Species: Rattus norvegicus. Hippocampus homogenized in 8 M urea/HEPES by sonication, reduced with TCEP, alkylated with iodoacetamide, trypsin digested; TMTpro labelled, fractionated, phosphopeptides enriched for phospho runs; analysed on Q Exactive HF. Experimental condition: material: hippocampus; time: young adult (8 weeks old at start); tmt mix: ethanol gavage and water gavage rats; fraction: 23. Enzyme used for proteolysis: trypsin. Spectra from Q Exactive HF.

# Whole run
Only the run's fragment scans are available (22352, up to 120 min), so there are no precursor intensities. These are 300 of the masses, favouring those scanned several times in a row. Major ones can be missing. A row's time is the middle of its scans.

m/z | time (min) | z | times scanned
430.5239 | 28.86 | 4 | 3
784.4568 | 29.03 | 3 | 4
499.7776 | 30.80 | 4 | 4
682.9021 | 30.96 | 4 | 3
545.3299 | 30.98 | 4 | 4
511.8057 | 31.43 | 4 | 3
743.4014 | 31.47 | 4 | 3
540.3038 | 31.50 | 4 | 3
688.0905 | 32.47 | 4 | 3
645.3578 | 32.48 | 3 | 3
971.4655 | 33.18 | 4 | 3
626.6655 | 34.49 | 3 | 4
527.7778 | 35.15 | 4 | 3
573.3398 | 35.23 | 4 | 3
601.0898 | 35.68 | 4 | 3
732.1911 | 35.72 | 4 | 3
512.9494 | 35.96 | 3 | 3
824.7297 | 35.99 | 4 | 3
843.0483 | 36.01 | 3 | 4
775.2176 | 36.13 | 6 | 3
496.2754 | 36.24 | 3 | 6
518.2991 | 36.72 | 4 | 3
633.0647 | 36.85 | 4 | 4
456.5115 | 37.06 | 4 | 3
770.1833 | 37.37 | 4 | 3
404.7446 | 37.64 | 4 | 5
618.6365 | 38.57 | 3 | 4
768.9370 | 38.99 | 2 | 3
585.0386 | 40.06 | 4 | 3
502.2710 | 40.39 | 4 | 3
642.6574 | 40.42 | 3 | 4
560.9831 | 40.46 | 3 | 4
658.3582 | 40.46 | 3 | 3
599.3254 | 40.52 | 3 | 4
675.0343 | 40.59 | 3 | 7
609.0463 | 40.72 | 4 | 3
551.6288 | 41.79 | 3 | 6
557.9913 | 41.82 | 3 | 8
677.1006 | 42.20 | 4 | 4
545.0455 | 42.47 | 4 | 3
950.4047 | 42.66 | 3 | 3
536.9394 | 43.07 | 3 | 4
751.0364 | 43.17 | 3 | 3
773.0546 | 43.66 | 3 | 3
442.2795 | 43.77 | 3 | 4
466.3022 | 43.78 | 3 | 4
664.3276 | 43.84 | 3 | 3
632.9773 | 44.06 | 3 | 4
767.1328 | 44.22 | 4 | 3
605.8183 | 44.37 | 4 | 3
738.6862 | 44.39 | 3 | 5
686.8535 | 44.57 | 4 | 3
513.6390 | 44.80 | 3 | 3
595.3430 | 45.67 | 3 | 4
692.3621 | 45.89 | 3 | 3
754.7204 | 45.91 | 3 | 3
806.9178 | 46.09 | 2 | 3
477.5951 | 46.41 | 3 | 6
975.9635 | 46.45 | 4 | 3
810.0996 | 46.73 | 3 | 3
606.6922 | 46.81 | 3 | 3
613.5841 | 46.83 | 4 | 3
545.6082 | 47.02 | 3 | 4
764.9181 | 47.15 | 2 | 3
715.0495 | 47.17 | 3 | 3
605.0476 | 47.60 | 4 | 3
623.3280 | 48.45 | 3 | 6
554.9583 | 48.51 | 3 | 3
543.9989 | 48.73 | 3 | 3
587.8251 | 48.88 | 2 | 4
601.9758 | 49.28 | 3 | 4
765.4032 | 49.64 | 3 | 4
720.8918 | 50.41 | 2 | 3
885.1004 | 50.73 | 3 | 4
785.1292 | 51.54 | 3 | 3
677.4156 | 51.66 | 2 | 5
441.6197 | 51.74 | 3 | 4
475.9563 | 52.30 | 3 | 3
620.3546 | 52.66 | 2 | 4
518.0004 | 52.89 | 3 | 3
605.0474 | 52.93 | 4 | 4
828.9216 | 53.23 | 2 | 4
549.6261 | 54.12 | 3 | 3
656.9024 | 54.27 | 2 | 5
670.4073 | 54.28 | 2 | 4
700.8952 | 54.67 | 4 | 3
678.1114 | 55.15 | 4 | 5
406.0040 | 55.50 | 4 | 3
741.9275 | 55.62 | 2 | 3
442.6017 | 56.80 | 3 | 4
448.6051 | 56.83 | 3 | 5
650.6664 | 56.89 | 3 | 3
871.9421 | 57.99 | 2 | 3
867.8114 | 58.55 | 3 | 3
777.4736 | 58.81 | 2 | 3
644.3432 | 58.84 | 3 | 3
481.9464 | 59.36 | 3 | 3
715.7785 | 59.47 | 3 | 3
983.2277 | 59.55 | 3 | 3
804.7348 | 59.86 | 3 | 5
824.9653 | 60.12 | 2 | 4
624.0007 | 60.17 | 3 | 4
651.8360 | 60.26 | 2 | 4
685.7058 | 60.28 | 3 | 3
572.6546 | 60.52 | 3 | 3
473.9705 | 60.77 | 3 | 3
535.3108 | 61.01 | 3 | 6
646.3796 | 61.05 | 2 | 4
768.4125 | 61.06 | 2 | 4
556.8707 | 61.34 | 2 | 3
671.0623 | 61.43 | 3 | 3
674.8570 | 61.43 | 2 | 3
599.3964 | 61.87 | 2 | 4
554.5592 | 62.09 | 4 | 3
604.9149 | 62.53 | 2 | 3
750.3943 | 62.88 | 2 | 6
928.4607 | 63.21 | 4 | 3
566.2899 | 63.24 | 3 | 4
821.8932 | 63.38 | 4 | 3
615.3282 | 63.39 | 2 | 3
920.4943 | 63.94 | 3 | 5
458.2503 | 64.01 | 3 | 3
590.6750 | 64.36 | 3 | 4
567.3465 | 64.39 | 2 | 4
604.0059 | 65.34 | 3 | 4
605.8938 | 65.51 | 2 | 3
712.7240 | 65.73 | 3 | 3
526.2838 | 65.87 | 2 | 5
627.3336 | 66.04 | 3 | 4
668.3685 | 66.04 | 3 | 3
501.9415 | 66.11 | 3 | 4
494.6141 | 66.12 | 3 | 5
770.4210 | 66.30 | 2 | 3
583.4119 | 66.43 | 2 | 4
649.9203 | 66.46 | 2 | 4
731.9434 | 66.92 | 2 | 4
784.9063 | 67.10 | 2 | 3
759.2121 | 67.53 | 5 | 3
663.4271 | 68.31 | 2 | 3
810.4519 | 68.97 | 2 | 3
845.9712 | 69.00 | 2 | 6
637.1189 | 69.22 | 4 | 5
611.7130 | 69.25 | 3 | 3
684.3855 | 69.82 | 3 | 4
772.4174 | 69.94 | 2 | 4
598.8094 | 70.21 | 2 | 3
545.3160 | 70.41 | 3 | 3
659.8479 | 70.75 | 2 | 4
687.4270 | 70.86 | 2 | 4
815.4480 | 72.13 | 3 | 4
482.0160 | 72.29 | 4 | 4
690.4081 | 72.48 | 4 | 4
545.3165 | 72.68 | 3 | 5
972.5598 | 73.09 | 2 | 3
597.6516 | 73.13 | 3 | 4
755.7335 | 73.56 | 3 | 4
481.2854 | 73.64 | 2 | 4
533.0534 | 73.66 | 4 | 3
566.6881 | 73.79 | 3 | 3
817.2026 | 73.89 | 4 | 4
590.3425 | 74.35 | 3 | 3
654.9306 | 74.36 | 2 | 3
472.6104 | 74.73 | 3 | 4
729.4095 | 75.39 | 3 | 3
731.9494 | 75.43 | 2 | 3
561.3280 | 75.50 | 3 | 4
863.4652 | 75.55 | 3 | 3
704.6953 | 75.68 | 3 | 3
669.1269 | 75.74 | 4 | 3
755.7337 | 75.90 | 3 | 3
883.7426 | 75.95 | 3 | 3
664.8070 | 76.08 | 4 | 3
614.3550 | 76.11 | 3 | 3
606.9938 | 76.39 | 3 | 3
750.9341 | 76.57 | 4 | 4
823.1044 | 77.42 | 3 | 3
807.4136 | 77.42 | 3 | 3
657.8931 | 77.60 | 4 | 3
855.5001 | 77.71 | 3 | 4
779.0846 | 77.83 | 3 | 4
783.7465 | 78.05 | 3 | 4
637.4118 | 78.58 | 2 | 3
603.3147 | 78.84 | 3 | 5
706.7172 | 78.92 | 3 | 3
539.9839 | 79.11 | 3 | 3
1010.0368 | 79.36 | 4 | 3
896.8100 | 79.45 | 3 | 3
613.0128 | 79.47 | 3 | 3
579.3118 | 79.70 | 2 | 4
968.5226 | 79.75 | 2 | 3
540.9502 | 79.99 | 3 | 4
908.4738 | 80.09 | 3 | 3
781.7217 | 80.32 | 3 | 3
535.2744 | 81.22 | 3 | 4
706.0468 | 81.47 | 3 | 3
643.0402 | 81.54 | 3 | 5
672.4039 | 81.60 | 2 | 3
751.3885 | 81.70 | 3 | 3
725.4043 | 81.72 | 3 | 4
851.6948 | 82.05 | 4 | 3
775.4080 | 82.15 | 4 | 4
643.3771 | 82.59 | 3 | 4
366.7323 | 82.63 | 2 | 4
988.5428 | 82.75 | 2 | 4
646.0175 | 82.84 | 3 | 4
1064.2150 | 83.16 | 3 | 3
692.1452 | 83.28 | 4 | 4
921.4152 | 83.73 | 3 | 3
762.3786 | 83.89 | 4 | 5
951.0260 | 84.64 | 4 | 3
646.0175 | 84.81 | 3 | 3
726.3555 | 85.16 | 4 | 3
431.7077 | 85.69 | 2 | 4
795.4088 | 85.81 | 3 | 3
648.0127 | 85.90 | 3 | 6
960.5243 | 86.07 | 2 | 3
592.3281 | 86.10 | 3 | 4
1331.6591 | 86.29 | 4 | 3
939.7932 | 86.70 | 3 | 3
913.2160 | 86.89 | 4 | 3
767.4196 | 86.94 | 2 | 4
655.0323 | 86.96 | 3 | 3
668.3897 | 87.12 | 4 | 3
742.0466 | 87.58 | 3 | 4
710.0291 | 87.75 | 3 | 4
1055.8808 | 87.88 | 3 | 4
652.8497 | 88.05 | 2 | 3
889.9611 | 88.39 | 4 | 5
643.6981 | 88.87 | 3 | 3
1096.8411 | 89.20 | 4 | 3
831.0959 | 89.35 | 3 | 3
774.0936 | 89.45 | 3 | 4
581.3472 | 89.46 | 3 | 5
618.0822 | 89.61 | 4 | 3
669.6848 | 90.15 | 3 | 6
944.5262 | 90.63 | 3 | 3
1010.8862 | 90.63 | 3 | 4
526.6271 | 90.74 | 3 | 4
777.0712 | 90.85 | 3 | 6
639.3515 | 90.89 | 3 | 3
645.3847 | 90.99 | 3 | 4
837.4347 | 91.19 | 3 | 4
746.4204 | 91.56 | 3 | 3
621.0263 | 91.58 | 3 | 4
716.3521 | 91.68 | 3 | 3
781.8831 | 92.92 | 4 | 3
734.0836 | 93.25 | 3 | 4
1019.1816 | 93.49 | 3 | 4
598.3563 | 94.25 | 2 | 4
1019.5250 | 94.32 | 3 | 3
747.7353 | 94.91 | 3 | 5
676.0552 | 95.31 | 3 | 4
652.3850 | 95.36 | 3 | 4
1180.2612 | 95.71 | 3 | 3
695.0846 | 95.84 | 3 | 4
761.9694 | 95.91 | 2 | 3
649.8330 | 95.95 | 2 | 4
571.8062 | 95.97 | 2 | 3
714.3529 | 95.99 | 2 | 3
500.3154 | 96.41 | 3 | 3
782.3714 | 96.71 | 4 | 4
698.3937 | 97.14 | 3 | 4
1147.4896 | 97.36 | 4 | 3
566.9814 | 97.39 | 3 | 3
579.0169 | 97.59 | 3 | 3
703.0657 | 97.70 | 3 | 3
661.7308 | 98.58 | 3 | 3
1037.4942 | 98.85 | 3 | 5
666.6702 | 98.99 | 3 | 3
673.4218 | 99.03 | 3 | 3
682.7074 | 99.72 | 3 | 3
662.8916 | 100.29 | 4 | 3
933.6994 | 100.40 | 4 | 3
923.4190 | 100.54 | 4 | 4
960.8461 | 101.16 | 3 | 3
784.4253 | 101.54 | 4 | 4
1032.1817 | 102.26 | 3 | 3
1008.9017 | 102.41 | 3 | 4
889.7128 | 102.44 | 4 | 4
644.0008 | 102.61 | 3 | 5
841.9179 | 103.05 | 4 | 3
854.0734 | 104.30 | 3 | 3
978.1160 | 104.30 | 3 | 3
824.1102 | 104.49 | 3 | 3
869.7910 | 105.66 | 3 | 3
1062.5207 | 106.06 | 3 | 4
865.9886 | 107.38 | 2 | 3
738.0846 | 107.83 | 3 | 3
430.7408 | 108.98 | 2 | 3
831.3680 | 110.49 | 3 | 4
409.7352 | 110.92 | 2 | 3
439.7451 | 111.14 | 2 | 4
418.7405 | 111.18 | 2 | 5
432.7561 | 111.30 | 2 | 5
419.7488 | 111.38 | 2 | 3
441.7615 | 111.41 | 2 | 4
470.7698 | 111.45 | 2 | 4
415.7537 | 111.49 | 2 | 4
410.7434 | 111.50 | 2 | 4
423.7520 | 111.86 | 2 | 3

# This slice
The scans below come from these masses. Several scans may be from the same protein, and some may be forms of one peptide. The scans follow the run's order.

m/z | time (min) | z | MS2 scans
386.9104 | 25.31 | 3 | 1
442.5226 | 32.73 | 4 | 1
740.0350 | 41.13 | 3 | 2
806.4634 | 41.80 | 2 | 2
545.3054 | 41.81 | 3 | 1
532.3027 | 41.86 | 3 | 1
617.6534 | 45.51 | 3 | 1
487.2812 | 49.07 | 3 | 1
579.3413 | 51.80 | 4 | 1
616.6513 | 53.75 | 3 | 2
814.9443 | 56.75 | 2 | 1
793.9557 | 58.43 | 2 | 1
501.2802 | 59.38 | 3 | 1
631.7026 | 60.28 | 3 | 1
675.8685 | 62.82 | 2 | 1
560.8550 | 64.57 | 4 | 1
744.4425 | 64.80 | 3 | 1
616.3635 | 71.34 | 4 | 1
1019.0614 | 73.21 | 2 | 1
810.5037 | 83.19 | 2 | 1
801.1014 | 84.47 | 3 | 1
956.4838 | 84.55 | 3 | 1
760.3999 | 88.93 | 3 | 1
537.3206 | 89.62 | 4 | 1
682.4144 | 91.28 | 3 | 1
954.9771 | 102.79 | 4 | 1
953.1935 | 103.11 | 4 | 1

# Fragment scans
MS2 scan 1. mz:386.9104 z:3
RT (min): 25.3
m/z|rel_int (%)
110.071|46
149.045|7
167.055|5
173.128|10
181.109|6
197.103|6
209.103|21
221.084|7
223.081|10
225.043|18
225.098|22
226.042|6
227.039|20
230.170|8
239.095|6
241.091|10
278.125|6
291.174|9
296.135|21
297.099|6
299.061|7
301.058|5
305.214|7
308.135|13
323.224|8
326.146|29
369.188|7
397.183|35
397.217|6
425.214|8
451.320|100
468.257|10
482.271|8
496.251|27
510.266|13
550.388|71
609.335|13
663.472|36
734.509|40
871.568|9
Best candidate: VTSHAIVK(+304.21)
Posterior probability: 99%
From: Neurofilament medium polypeptide (Nefm, P12839)
Annotation: 110.071 (immonium H), 173.128 (a2), 181.109 (int. HA-CO), 197.103 (int. SH-CO), 209.103 (int. HA), 225.098 (int. SH), 278.125 (int. SHA-H2O), 296.135 (int. SHA), 305.214 (tag ion), 308.135 (int. TSH-H2O), 326.146 (int. TSH), 397.183 (int. TSHA), 397.217 (a4), 425.214 (b4), 451.320 (y1), 468.257 (a5), 496.251 (b5), 550.388 (y2), 609.335 (b6), 663.472 (y3), 734.509 (y4), 871.568 (y5)

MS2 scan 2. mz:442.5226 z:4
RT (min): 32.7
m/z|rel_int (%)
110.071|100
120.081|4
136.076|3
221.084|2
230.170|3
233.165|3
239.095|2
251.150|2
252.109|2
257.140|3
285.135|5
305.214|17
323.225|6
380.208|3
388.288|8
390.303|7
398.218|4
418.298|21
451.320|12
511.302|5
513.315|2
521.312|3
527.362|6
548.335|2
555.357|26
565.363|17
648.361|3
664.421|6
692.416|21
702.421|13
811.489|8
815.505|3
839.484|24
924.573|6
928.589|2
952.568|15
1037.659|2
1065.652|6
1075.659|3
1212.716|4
Best candidate: (+304.21)-IHHFIIHNK(+304.21)
Posterior probability: 99%
From: Anoctamin (Ano4, A0A0G2K0I0)
Annotation: 110.071 (immonium H), 120.081 (immonium F), 251.150 (int. IH), 252.109 (int. HN), 257.140 (int. HF-CO), 285.135 (int. HF), 305.214 (tag ion), 390.303 (a1), 398.218 (int. HFI), 418.298 (b1), 451.320 (y1), 511.302 (int. HFII), 527.362 (a2), 548.335 (y2-NH3), 555.357 (b2), 565.363 (y2), 664.421 (a3), 692.416 (b3), 702.421 (y3), 811.489 (a4), 815.505 (y4), 839.484 (b4), 924.573 (a5), 928.589 (y5), 952.568 (b5), 1037.659 (a6), 1065.652 (b6), 1075.659 (y6), 1212.716 (y7)

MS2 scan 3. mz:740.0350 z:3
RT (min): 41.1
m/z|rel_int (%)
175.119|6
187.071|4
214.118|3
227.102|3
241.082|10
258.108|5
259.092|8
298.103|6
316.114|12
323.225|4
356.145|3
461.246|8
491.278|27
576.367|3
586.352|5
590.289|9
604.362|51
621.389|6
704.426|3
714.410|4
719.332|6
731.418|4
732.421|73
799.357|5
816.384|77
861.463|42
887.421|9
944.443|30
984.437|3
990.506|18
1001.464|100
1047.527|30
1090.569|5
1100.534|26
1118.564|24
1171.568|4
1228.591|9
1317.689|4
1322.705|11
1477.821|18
Best candidate: (+304.21)-GELQEEGAVGGAPEETGQR
Posterior probability: 99%
From: Pecanex-like protein (Pcnx3, D3ZSQ1)
Annotation: 175.119 (y1), 187.071 (int. EG), 214.118 (int. VGG), 227.102 (int. PE), 241.082 (int. EE-H2O), 258.108 (int. QE), 259.092 (int. EE), 298.103 (int. EEG-H2O), 316.114 (int. EEG), 356.145 (int. PEE), 461.246 (y4), 491.278 (b2), 576.367 (a3), 586.352 (b3-H2O), 590.289 (y5), 604.362 (b3), 704.426 (a4), 714.410 (b4-H2O), 719.332 (y6), 732.421 (b4), 799.357 (y7-NH3), 816.384 (y7), 861.463 (b5), 887.421 (y8), 944.443 (y9), 984.437 (y10-NH3), 990.506 (b6), 1001.464 (y10), 1047.527 (b7), 1090.569 (a8), 1100.534 (y11), 1118.564 (b8), 1171.568 (y12), 1228.591 (y13)

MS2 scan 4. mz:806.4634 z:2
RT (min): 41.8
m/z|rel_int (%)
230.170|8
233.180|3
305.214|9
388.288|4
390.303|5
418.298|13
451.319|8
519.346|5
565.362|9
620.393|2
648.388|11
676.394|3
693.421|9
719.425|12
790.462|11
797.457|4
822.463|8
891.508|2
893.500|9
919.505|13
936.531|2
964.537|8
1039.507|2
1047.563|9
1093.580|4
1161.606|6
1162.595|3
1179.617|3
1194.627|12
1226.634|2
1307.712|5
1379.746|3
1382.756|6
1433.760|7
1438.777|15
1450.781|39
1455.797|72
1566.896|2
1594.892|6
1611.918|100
Best candidate: (+304.21)-LTEAAEQNK(+304.21)
Posterior probability: 99%
From: Neurofilament medium polypeptide (Nefm, P12839)
Annotation: 305.214 (tag ion), 390.303 (a1), 418.298 (b1), 451.319 (y1), 519.346 (b2), 565.362 (y2), 620.393 (a3), 648.388 (b3), 676.394 (y3-NH3), 693.421 (y3), 719.425 (b4), 790.462 (b5), 797.457 (parent-H2O++), 822.463 (y4), 891.508 (a6), 893.500 (y5), 919.505 (b6), 964.537 (y6), 1047.563 (b7), 1093.580 (y7), 1161.606 (b8), 1194.627 (y8), 1611.918 (parent)

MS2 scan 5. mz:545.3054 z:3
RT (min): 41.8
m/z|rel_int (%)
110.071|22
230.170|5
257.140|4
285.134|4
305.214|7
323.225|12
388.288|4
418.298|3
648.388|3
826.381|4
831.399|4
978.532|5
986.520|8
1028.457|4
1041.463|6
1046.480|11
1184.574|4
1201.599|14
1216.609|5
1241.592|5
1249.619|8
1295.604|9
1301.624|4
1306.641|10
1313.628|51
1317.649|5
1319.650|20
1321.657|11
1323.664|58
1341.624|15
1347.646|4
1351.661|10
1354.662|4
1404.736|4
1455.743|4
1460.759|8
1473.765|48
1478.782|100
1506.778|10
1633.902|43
Best candidate: unknown

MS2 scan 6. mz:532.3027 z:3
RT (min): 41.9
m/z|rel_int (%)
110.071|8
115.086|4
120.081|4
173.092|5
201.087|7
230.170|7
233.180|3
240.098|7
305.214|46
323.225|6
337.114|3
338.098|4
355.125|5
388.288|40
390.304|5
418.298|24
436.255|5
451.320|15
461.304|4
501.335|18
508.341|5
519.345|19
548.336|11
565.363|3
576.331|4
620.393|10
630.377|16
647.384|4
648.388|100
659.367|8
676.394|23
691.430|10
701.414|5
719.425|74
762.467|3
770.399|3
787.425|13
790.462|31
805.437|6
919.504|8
Compared with scan 4, the neutral mass is about 17.03 Da lighter. Recurring here: that scan's b1, b2, b3, b4, b5, b6, y1 and y2. Shifted by that mass: that scan's y3 to 676.394, y4 to 805.437.
Best candidate: (+304.21)-LTEAAEQ(-17.03)NK(+304.21)
Posterior probability: 55%
Close rivals: (+304.21)-LTEAAEQN(-17.03)K(+304.21) (prob. 20%)
Localization is not certain.
From: Neurofilament medium polypeptide (Nefm, P12839), if the peptide is right
Annotation for the leading candidate: 173.092 (int. EA-CO), 201.087 (int. EA), 305.214 (tag ion), 337.114 (int. EQ(-17.03)N-H2O), 355.125 (int. EQ(-17.03)N), 390.304 (a1), 418.298 (b1), 451.320 (y1), 501.335 (b2-H2O), 519.345 (b2), 548.336 (y2-NH3), 565.363 (y2), 620.393 (a3), 630.377 (b3-H2O), 648.388 (b3), 659.367 (y3-NH3), 676.394 (y3), 691.430 (a4), 701.414 (b4-H2O), 719.425 (b4), 762.467 (a5), 787.425 (y4-H2O), 790.462 (b5), 805.437 (y4), 919.504 (b6)

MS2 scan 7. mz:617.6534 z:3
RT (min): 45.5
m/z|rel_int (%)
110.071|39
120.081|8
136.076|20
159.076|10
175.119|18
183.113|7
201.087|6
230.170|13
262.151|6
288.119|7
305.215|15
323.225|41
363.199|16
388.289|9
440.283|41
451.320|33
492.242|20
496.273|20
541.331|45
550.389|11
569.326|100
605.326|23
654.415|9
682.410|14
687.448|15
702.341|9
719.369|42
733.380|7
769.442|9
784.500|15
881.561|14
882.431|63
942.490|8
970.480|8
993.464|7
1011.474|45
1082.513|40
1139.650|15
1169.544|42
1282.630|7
Best candidate: (+304.21)-TYLSAEYNLETSR
Posterior probability: 99%
From: SLIT-ROBO Rho GTPase activating protein 3 (Srgap3, A0A8I6GHT9)
Annotation: 136.076 (immonium Y), 159.076 (int. SA), 175.119 (y1), 201.087 (int. AE), 262.151 (y2), 288.119 (int. SAE), 305.215 (tag ion), 363.199 (y3), 492.242 (y4), 541.331 (a2), 569.326 (b2), 605.326 (y5), 654.415 (a3), 682.410 (b3), 702.341 (y6-NH3), 719.369 (y6), 769.442 (b4), 882.431 (y7), 993.464 (y8-H2O), 1011.474 (y8), 1082.513 (y9), 1169.544 (y10), 1282.630 (y11)

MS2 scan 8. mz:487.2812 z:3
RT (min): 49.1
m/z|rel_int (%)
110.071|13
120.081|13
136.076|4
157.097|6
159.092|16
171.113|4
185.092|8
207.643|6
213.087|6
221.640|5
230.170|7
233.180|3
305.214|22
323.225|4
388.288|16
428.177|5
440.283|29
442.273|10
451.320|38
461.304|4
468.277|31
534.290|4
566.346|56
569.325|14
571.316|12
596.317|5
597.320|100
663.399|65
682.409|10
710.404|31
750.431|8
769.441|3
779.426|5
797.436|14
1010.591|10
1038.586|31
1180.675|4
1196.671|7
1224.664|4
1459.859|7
Best candidate: (+304.21)-YEISPDK(+304.21)
Posterior probability: 99%
From: A-type potassium channel modulatory protein DPP6 (Dpp6, P46101)
Annotation: 136.076 (immonium Y), 157.097 (int. SP-CO), 185.092 (int. SP), 213.087 (int. PD), 305.214 (tag ion), 440.283 (a1), 451.320 (y1), 468.277 (b1), 566.346 (y2), 569.325 (a2), 597.320 (b2), 663.399 (y3), 682.409 (a3), 710.404 (b3), 750.431 (y4), 769.441 (a4), 779.426 (b4-H2O), 797.436 (b4)

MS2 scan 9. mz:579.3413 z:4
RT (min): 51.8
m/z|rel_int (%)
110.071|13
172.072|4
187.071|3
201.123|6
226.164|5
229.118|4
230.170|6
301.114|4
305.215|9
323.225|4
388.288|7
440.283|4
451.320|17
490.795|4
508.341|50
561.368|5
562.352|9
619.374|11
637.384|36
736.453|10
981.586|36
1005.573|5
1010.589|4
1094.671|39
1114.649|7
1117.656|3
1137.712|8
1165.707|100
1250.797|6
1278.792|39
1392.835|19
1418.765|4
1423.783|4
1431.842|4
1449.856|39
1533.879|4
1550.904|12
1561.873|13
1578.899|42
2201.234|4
Best candidate: (+304.21)-K(+304.21)EDIAINGEVEGK(+304.21)
Posterior probability: 99%
From: Neurofilament medium polypeptide (Nefm, P12839)
Annotation: 172.072 (int. NG), 187.071 (int. GE), 201.123 (int. DI-CO), 226.164 (y1++), 229.118 (int. DI), 301.114 (int. NGE), 305.215 (tag ion), 451.320 (y1), 508.341 (y2), 619.374 (y3-H2O), 637.384 (y3), 736.453 (y4), 981.586 (b3), 1094.671 (b4), 1137.712 (a5), 1165.707 (b5), 1250.797 (a6), 1278.792 (b6), 1392.835 (b7), 1431.842 (b8-H2O), 1449.856 (b8), 1550.904 (a9), 1561.873 (b9-NH3), 1578.899 (b9)

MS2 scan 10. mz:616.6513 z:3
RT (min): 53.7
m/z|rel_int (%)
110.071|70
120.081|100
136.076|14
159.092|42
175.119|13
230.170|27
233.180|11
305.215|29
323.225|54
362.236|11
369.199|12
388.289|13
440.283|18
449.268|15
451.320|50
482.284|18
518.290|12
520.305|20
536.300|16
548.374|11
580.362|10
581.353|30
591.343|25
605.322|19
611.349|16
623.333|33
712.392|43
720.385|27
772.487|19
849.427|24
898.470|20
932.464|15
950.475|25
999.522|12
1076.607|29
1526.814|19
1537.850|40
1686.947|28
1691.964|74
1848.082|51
Best candidate: (+304.21)-NTAEETWMVIHGR
Posterior probability: 99%
From: Cytochrome b5 type B (Cyb5b, P04166)
Annotation: 110.071 (immonium H), 159.092 (immonium W), 175.119 (y1), 305.215 (tag ion), 369.199 (y3), 482.284 (y4), 520.305 (b2), 581.353 (y5), 591.343 (b3), 712.392 (y6), 720.385 (b4), 849.427 (b5), 898.470 (y7), 932.464 (b6-H2O), 950.475 (b6), 999.522 (y8)

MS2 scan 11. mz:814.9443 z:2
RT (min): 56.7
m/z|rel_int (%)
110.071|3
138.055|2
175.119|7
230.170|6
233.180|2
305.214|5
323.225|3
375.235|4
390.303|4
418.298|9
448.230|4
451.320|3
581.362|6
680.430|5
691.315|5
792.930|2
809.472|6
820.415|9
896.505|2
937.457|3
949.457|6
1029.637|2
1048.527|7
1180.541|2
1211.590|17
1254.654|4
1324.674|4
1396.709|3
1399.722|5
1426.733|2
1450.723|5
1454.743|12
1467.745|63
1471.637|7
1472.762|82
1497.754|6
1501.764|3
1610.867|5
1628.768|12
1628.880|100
Best candidate: (+304.21)-LYVESTQELSR
Posterior probability: 99%
From: Pleckstrin homology and RhoGEF domain containing G1 (Plekhg1, A0ABK0LJM1)
Annotation: 175.119 (y1), 305.214 (tag ion), 375.235 (y3), 390.303 (a1), 418.298 (b1), 581.362 (b2), 680.430 (b3), 809.472 (b4), 820.415 (y7), 896.505 (b5), 949.457 (y8), 1048.527 (y9), 1211.590 (y10), 1254.654 (b8), 1628.880 (parent)

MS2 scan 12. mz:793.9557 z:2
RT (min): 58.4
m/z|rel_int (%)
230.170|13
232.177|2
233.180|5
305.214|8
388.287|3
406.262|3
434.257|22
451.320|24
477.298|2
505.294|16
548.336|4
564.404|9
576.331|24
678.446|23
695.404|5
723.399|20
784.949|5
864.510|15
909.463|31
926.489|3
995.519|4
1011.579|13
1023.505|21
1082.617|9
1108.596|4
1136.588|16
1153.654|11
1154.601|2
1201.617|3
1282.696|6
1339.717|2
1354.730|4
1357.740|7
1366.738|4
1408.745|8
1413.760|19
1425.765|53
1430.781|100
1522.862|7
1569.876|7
Best candidate: (+304.21)-EAAFADNLK(+304.21)
Posterior probability: 99%
From: Voltage-dependent calcium channel subunit alpha-2/delta-3 (Cacna2d3, Q8CFG5)
Annotation: 305.214 (tag ion), 406.262 (a1), 434.257 (b1), 451.320 (y1), 477.298 (a2), 505.294 (b2), 548.336 (a3), 564.404 (y2), 576.331 (b3), 678.446 (y3), 695.404 (a4), 723.399 (b4), 784.949 (parent-H2O++), 864.510 (y5), 909.463 (b6), 1011.579 (y6), 1023.505 (b7), 1082.617 (y7), 1108.596 (a8), 1136.588 (b8), 1153.654 (y8)

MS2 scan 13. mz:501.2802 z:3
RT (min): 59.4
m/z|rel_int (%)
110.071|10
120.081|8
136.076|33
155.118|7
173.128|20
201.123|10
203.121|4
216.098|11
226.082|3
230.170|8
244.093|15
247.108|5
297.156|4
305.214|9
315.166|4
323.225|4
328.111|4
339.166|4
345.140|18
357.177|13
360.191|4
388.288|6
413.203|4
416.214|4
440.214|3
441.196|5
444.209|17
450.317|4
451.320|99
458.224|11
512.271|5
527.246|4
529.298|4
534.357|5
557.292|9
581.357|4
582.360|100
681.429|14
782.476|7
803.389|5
Best candidate: VTNELYTVMK(+304.21)
Posterior probability: 99%
From: SLIT-ROBO Rho GTPase activating protein 3 (Srgap3, A0A8I6GHT9)
Annotation: 136.076 (immonium Y), 173.128 (a2), 201.123 (b2), 216.098 (int. TN), 226.082 (int. NE-H2O), 244.093 (int. NE), 297.156 (b3-H2O), 305.214 (tag ion), 315.166 (b3), 339.166 (int. NEL-H2O), 345.140 (int. TNE), 357.177 (int. NEL), 416.214 (a4), 444.209 (b4), 451.320 (y1), 458.224 (int. TNEL), 529.298 (a5), 557.292 (b5), 582.360 (y2), 681.429 (y3), 782.476 (y4), 803.389 (b7-H2O)

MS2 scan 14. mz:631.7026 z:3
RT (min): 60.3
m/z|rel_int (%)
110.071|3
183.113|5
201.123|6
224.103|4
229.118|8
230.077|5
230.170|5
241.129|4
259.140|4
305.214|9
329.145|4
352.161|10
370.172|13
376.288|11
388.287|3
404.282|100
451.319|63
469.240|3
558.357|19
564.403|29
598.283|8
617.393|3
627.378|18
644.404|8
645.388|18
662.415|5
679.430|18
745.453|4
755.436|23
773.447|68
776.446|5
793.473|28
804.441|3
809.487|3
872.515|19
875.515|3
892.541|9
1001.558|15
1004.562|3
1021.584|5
Best candidate: (+304.21)-VPGSQVEVNDIK(+304.21)
Posterior probability: 99%
From: SLIT-ROBO Rho GTPase activating protein 3 (Srgap3, A0A8I6GHT9)
Annotation: 201.123 (int. VE-CO), 229.118 (int. VE), 230.077 (int. ND), 305.214 (tag ion), 329.145 (int. VND), 370.172 (int. PGSQ), 376.288 (a1), 404.282 (b1), 451.319 (y1), 469.240 (int. PGSQV), 558.357 (b3), 564.403 (y2), 598.283 (int. PGSQVE), 617.393 (a4), 627.378 (b4-H2O), 645.388 (b4), 679.430 (y3), 745.453 (a5), 755.436 (b5-H2O), 773.447 (b5), 776.446 (y4-NH3), 793.473 (y4), 872.515 (b6), 875.515 (y5-NH3), 892.541 (y5), 1001.558 (b7), 1004.562 (y6-NH3), 1021.584 (y6)

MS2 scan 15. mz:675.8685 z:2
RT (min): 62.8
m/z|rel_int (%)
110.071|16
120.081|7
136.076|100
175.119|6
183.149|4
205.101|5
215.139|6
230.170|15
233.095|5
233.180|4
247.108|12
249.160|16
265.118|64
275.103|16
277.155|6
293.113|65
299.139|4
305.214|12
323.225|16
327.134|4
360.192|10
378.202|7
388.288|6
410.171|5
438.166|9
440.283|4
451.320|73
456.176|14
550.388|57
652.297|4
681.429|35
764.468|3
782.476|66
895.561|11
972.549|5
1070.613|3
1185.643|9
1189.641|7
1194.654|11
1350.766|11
Best candidate: EYYITMVK(+304.21)
Posterior probability: 99%
From: A-type potassium channel modulatory protein DPP6 (Dpp6, P46101) (or a close relative)
Annotation: 136.076 (immonium Y), 205.101 (int. TM-CO), 215.139 (int. IT), 233.095 (int. TM), 249.160 (int. YI-CO), 265.118 (a2), 275.103 (b2-H2O), 277.155 (int. YI), 293.113 (b2), 299.139 (int. YY-CO), 305.214 (tag ion), 327.134 (int. YY), 360.192 (int. YIT-H2O), 378.202 (int. YIT), 438.166 (b3-H2O), 451.320 (y1), 456.176 (b3), 550.388 (y2), 652.297 (b5-H2O), 681.429 (y3), 764.468 (y4-H2O), 782.476 (y4), 895.561 (y5)

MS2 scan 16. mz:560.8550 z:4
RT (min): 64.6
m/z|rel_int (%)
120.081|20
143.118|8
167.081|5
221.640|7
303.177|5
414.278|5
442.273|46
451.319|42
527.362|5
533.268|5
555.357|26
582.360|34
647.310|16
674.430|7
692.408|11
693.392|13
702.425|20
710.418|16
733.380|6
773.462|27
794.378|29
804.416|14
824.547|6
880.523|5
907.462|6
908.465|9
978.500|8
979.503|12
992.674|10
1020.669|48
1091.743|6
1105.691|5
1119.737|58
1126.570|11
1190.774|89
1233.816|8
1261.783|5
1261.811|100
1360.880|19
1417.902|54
Best candidate: (+304.21)-K(+304.21)SPVVAAVGIQMK(+304.21)
Posterior probability: 99%
From: Voltage-dependent calcium channel subunit alpha-2/delta-3 (Cacna2d3, Q8CFG5)
Annotation: 451.319 (y1), 582.360 (y2), 692.408 (y3-H2O), 693.392 (y3-NH3), 710.418 (y3), 824.547 (b2), 880.523 (y5), 992.674 (a4), 1020.669 (b4), 1091.743 (a5), 1119.737 (b5), 1190.774 (b6), 1233.816 (a7), 1261.811 (b7), 1360.880 (b8), 1417.902 (b9)
Probable co-eluting peptide: (+304.21)-HIFALFNTEQR (3+), giving 303.177 (y2), 533.268 (y4), 555.357 (b2), 647.310 (y5), 702.425 (b3), 773.462 (b4), 794.378 (y6), 907.462 (y7), 978.500 (y8)

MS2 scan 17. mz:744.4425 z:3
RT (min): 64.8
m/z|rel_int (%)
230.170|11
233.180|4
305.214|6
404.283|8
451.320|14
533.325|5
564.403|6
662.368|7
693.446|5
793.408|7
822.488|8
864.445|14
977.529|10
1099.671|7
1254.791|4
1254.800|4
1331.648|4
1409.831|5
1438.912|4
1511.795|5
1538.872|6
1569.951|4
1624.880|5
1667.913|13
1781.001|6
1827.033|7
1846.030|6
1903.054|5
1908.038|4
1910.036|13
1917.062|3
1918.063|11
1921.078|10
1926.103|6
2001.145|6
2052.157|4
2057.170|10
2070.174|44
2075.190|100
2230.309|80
Best candidate: (+304.21)-VEEMAIK(+304.21)EEIK(+304.21)
Posterior probability: 99%
From: Neurofilament medium polypeptide (Nefm, P12839)
Annotation: 305.214 (tag ion), 404.283 (b1), 451.320 (y1), 533.325 (b2), 564.403 (y2), 662.368 (b3), 693.446 (y3), 793.408 (b4), 822.488 (y4), 864.445 (b5), 977.529 (b6), 1254.791 (y5), 1409.831 (b7), 1438.912 (y7), 1538.872 (b8), 1569.951 (y8), 1667.913 (b9), 1781.001 (b10)

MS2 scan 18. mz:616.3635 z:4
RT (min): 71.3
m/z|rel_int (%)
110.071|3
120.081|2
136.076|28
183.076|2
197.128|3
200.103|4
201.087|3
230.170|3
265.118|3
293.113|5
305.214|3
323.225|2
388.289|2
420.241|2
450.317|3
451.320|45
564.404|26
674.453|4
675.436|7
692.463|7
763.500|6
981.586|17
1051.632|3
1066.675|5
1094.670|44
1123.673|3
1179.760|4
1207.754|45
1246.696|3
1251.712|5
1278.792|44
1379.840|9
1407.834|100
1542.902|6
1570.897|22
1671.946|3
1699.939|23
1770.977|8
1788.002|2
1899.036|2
Best candidate: (+304.21)-DK(+304.21)EIIAEYEAQIK(+304.21)
Posterior probability: 99%
From: SLIT-ROBO Rho GTPase activating protein 3 (Srgap3, A0A8I6GHT9)
Annotation: 136.076 (immonium Y), 183.076 (int. AE-H2O), 200.103 (int. AQ), 201.087 (int. AE), 265.118 (int. EY-CO), 293.113 (int. EY), 305.214 (tag ion), 420.241 (b1), 451.320 (y1), 564.404 (y2), 674.453 (y3-H2O), 675.436 (y3-NH3), 692.463 (y3), 763.500 (y4), 981.586 (b3), 1066.675 (a4), 1094.670 (b4), 1179.760 (a5), 1207.754 (b5), 1278.792 (b6), 1379.840 (a7), 1407.834 (b7), 1542.902 (a8), 1570.897 (b8), 1671.946 (a9), 1699.939 (b9), 1770.977 (b10), 1899.036 (b11)

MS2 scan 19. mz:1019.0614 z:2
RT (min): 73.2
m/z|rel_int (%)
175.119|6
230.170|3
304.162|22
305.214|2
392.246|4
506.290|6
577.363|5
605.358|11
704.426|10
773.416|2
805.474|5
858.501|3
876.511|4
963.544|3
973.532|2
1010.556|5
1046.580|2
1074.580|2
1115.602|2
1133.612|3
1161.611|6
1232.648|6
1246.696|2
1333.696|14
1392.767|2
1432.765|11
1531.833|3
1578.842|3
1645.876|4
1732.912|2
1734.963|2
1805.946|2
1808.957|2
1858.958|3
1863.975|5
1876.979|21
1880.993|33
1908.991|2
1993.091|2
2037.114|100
Best candidate: (+304.21)-SNVVTASTSIQLLDER
Posterior probability: 99%
From: Voltage-dependent calcium channel subunit alpha-2/delta-3 (Cacna2d3, Q8CFG5)
Annotation: 175.119 (y1), 304.162 (y2), 305.214 (tag ion), 392.246 (b1), 506.290 (b2), 577.363 (a3), 605.358 (b3), 704.426 (b4), 773.416 (y6), 805.474 (b5), 858.501 (b6-H2O), 876.511 (b6), 963.544 (b7), 973.532 (y8), 1010.556 (parent-NH3++), 1046.580 (b8-H2O), 1074.580 (y9), 1133.612 (b9-H2O), 1161.611 (y10), 1232.648 (y11), 1246.696 (b10-H2O), 1333.696 (y12), 1392.767 (b11), 1432.765 (y13), 1531.833 (y14), 1645.876 (y15), 2037.114 (parent)

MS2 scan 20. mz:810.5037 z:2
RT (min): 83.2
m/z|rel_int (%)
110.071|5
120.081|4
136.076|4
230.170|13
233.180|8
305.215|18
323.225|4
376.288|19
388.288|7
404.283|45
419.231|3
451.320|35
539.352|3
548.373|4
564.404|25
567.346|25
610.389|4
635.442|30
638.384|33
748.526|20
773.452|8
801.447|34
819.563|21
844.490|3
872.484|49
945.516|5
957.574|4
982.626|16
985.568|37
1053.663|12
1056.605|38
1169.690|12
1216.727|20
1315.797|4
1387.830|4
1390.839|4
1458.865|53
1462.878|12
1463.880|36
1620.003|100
Best candidate: (+304.21)-VYAYALALK(+304.21)
Posterior probability: 99%
From: ADP-sugar pyrophosphatase (Nudt5, Q6AY63)
Annotation: 136.076 (immonium Y), 305.215 (tag ion), 376.288 (a1), 404.283 (b1), 419.231 (int. AYAL), 451.320 (y1), 539.352 (a2), 564.404 (y2), 567.346 (b2), 610.389 (a3), 635.442 (y3), 638.384 (b3), 748.526 (y4), 773.452 (a4), 801.447 (b4), 819.563 (y5), 844.490 (a5), 872.484 (b5), 957.574 (a6), 982.626 (y6), 985.568 (b6), 1053.663 (y7), 1056.605 (b7), 1169.690 (b8), 1216.727 (y8), 1620.003 (parent)

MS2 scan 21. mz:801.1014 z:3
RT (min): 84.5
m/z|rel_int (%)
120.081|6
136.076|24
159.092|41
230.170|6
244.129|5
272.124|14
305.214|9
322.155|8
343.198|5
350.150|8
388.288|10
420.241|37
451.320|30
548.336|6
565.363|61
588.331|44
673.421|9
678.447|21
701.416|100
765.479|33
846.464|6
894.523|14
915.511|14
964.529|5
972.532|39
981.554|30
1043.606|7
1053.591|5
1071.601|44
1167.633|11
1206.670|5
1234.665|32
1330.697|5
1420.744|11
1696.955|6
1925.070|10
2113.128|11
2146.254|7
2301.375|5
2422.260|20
Best candidate: (+304.21)-DPAIVN(+0.98)GVYWSESLNK(+304.21)
Posterior probability: 98%
From: Voltage-dependent calcium channel subunit alpha-2/delta-3 (Cacna2d3, Q8CFG5)
Annotation: 136.076 (immonium Y), 159.092 (immonium W), 272.124 (int. VN(+0.98)G), 305.214 (tag ion), 322.155 (int. YW-CO), 350.150 (int. YW), 420.241 (b1), 451.320 (y1), 548.336 (y2-NH3), 565.363 (y2), 588.331 (b3), 673.421 (a4), 678.447 (y3), 701.416 (b4), 765.479 (y4), 894.523 (y5), 915.511 (b6), 964.529 (y6-NH3), 972.532 (b7), 981.554 (y6), 1043.606 (a8), 1053.591 (b8-H2O), 1071.601 (b8), 1167.633 (y7), 1206.670 (a9), 1234.665 (b9), 1330.697 (y8), 1420.744 (b10)

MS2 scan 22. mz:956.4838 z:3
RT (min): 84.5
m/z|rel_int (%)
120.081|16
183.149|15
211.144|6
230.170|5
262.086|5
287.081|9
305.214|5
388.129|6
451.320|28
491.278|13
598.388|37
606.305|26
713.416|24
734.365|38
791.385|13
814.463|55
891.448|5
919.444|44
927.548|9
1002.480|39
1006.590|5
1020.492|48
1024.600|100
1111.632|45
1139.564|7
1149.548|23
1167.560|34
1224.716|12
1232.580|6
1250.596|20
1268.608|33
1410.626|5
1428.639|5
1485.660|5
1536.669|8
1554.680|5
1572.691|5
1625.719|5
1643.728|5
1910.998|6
Best candidate: (+304.21)-GEN(+0.98)QGQTFTC(+57.02)GSALSPITDFK(+304.21)
Posterior probability: 99%
From: A-type potassium channel modulatory protein DPP6 (Dpp6, P46101)
Annotation: 120.081 (immonium F), 183.149 (int. PI-CO), 211.144 (int. PI), 262.086 (int. TC(+57.02)), 305.214 (tag ion), 451.320 (y1), 491.278 (b2), 598.388 (y2), 606.305 (b3), 713.416 (y3), 734.365 (b4), 791.385 (b5), 814.463 (y4), 891.448 (a6), 919.444 (b6), 927.548 (y5), 1002.480 (b7-H2O), 1006.590 (y6-H2O), 1020.492 (b7), 1024.600 (y6), 1111.632 (y7), 1139.564 (a8), 1149.548 (b8-H2O), 1167.560 (b8), 1224.716 (y8), 1250.596 (b9-H2O), 1268.608 (b9), 1410.626 (b10-H2O), 1428.639 (b10), 1485.660 (b11), 1554.680 (b12-H2O), 1572.691 (b12), 1625.719 (b13-H2O), 1643.728 (b13)

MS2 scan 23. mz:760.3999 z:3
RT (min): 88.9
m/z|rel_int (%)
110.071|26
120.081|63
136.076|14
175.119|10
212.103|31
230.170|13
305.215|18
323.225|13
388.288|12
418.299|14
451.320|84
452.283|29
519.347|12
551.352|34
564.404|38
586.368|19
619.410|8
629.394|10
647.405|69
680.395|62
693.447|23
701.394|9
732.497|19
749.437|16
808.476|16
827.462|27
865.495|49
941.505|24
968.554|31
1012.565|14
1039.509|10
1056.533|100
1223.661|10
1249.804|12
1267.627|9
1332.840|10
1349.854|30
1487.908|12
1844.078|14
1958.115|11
Best candidate: (+304.21)-FVEFNDPNFGDELK(+304.21)
Posterior probability: 99%
From: Transformation/transcription domain-associated protein (Trrap, A0ABK0M266)
Annotation: 120.081 (immonium F), 212.103 (int. PN), 305.215 (tag ion), 451.320 (y1), 452.283 (b1), 551.352 (b2), 564.404 (y2), 680.395 (b3), 693.447 (y3), 808.476 (y4), 827.462 (b4), 865.495 (y5), 941.505 (b5), 1012.565 (y6), 1039.509 (b6-NH3), 1056.533 (b6), 1223.661 (y8), 1267.627 (b8)

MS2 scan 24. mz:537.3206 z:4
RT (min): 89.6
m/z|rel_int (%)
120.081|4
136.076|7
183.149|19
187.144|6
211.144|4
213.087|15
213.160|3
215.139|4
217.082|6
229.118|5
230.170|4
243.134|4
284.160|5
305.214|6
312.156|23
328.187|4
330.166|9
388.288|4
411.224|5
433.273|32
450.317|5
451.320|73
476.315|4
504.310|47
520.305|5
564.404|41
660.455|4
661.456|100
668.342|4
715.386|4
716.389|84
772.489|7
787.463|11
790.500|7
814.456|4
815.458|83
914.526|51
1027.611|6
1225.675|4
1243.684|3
Best candidate: (+304.21)-QAPDVVLDTLEPLK(+304.21)
Posterior probability: 99%
From: SLIT-ROBO Rho GTPase activating protein 3 (Srgap3, A0A8I6GHT9)
Annotation: 183.149 (int. PL-CO), 187.144 (int. TL-CO), 211.144 (int. PL), 213.087 (int. PD), 213.160 (int. VL), 215.139 (int. TL), 217.082 (int. DT), 229.118 (int. LD), 243.134 (int. LE), 305.214 (tag ion), 312.156 (int. PDV), 328.187 (int. VLD), 330.166 (int. LDT), 411.224 (int. PDVV), 433.273 (b1), 451.320 (y1), 476.315 (a2), 504.310 (b2), 564.404 (y2), 661.456 (y3), 716.389 (b4), 772.489 (y4-H2O), 787.463 (a5), 790.500 (y4), 815.458 (b5), 914.526 (b6), 1027.611 (b7), 1225.675 (b9-H2O), 1243.684 (b9)

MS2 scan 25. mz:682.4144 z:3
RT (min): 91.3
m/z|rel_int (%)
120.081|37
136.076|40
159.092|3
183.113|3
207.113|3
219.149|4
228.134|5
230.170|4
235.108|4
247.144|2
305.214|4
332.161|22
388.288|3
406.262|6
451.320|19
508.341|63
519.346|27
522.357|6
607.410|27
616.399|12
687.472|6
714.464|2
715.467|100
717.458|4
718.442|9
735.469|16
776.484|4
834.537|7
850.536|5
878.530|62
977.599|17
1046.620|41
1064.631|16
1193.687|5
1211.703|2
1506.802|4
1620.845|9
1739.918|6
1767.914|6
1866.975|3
Best candidate: (+304.21)-TLPVYVSFVQVGK(+304.21)
Posterior probability: 99%
From: Ankyrin 3 (Ank3, A0ABK0M8U1)
Annotation: 120.081 (immonium F), 136.076 (immonium Y), 207.113 (int. SF-CO), 219.149 (int. FV-CO), 228.134 (int. VQ), 235.108 (int. SF), 247.144 (int. FV), 305.214 (tag ion), 406.262 (b1), 451.320 (y1), 508.341 (y2), 519.346 (b2), 607.410 (y3), 616.399 (b3), 687.472 (a4), 715.467 (b4), 717.458 (y4-H2O), 718.442 (y4-NH3), 735.469 (y4), 834.537 (y5), 850.536 (a5), 878.530 (b5), 977.599 (b6), 1046.620 (b7-H2O), 1064.631 (b7), 1193.687 (b8-H2O), 1211.703 (b8)

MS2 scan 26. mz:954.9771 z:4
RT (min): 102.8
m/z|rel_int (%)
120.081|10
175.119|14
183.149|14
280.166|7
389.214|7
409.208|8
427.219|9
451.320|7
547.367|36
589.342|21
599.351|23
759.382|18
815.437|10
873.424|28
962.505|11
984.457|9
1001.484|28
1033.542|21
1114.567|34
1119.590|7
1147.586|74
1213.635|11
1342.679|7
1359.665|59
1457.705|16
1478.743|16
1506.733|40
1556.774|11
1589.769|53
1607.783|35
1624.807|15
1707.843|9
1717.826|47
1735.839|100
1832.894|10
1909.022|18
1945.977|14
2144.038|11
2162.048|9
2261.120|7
Best candidate: (+304.21)-FHPEFANPDFTQPISEVVDEVIQNC(+57.02)PIDVR
Posterior probability: 99%
From: Actin-related protein 3 (Actr3, Q4V7C7)
Annotation: 120.081 (immonium F), 175.119 (y1), 389.214 (y3), 427.219 (int. PISE), 589.342 (b2), 599.351 (y5), 759.382 (y6), 815.437 (b4), 873.424 (y7), 962.505 (b5), 984.457 (y8-NH3), 1001.484 (y8), 1033.542 (b6), 1114.567 (y9), 1119.590 (a7), 1147.586 (b7), 1213.635 (y10), 1342.679 (y11), 1359.665 (b9), 1457.705 (y12), 1478.743 (a10), 1506.733 (b10), 1556.774 (y13), 1589.769 (b11-H2O), 1607.783 (b11), 1707.843 (a12), 1717.826 (b12-H2O), 1735.839 (b12), 1832.894 (b13), 1945.977 (b14), 2144.038 (b16-H2O), 2162.048 (b16), 2261.120 (b17)

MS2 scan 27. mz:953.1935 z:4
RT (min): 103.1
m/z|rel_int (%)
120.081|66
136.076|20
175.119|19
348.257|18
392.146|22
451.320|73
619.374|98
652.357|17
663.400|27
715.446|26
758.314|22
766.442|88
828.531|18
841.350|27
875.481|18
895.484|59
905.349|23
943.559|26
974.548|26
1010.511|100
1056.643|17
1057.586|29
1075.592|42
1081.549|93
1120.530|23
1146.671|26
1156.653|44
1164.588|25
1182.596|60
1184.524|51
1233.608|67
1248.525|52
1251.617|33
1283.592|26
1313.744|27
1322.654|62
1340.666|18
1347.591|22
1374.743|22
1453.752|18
Best candidate: (+304.21)-SNLFEDATSALVTGQSYENMVTEIM(+15.99)SM(+15.99)GYER
Posterior probability: 90%
From: UV excision repair protein RAD23 homolog B (Rad23b, Q4KMA2)
Annotation: 120.081 (immonium F), 136.076 (immonium Y), 175.119 (y1), 392.146 (int. FED), 619.374 (b3), 758.314 (y6), 766.442 (b4), 841.350 (y7-CH4SO), 895.484 (b5), 905.349 (y7), 1010.511 (b6), 1081.549 (b7), 1164.588 (b8-H2O), 1182.596 (b8), 1184.524 (y10-CH4SO), 1248.525 (y10), 1251.617 (b9-H2O), 1283.592 (y11-CH4SO), 1322.654 (b10-H2O), 1340.666 (b10), 1347.591 (y11), 1453.752 (b11)

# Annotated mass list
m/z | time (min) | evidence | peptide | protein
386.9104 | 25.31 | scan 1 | VTSHAIVK(+304.21) | Nefm
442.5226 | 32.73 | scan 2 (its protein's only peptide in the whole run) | (+304.21)-IHHFIIHNK(+304.21) | Ano4 (rests on one peptide)
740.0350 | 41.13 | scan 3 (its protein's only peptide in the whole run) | (+304.21)-GELQEEGAVGGAPEETGQR | Pcnx3 (rests on one peptide)
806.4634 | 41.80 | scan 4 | (+304.21)-LTEAAEQNK(+304.21) | Nefm
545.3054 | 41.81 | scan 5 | unknown | -
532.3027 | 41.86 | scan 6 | (+304.21)-LTEAAEQ(-17.03)NK(+304.21) (uncertain) | Nefm, if the peptide is right
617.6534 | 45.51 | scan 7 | (+304.21)-TYLSAEYNLETSR | Srgap3
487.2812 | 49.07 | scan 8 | (+304.21)-YEISPDK(+304.21) | Dpp6
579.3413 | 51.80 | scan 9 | (+304.21)-K(+304.21)EDIAINGEVEGK(+304.21) | Nefm
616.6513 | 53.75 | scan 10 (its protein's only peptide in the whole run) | (+304.21)-NTAEETWMVIHGR | Cyb5b (rests on one peptide)
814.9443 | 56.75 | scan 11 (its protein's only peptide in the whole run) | (+304.21)-LYVESTQELSR | Plekhg1 (rests on one peptide)
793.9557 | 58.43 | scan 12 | (+304.21)-EAAFADNLK(+304.21) | Cacna2d3
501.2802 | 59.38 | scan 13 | VTNELYTVMK(+304.21) | Srgap3
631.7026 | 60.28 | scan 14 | (+304.21)-VPGSQVEVNDIK(+304.21) | Srgap3
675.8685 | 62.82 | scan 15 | EYYITMVK(+304.21) | Dpp6 (or a close relative)
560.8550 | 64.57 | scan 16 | (+304.21)-K(+304.21)SPVVAAVGIQMK(+304.21) | Cacna2d3
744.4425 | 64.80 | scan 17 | (+304.21)-VEEMAIK(+304.21)EEIK(+304.21) | Nefm
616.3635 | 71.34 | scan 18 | (+304.21)-DK(+304.21)EIIAEYEAQIK(+304.21) | Srgap3
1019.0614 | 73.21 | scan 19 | (+304.21)-SNVVTASTSIQLLDER | Cacna2d3
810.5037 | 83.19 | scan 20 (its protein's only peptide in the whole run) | (+304.21)-VYAYALALK(+304.21) | Nudt5 (rests on one peptide)
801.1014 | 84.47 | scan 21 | (+304.21)-DPAIVN(+0.98)GVYWSESLNK(+304.21) | Cacna2d3
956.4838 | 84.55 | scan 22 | (+304.21)-GEN(+0.98)QGQTFTC(+57.02)GSALSPITDFK(+304.21) | Dpp6
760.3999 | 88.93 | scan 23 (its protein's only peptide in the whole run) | (+304.21)-FVEFNDPNFGDELK(+304.21) | Trrap (rests on one peptide)
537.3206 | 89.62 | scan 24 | (+304.21)-QAPDVVLDTLEPLK(+304.21) | Srgap3
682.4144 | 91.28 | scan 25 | (+304.21)-TLPVYVSFVQVGK(+304.21) | Ank3
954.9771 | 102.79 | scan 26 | (+304.21)-FHPEFANPDFTQPISEVVDEVIQNC(+57.02)PIDVR | Actr3
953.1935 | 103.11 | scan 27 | (+304.21)-SNLFEDATSALVTGQSYENMVTEIM(+15.99)SM(+15.99)GYER | Rad23b

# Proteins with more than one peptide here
- Scans 1, 4, 9 and 17: 4 peptides of Neurofilament medium polypeptide (Nefm, P12839). These scans cover residues 298-306, 585-595, 727-739 and 833-840 of its 846 residues. Scan 6 may belong here too.
- Scans 7, 13, 14, 18 and 24: 5 peptides of SLIT-ROBO Rho GTPase activating protein 3 (Srgap3, A0A8I6GHT9). These scans cover residues 10-22, 156-165, 283-295, 548-559 and 991-1004 of its 1104 residues.
- Scans 8, 15 and 22: 3 peptides of A-type potassium channel modulatory protein DPP6 (Dpp6, P46101). These scans cover residues 186-192, 374-381 and 720-740 of its 859 residues. 1 of the peptides could also come from a close relative.
- Scans 12, 16, 19 and 21: 4 peptides of Voltage-dependent calcium channel subunit alpha-2/delta-3 (Cacna2d3, Q8CFG5). These scans cover residues 182-197, 400-408 and 789-817 of its 1085 residues.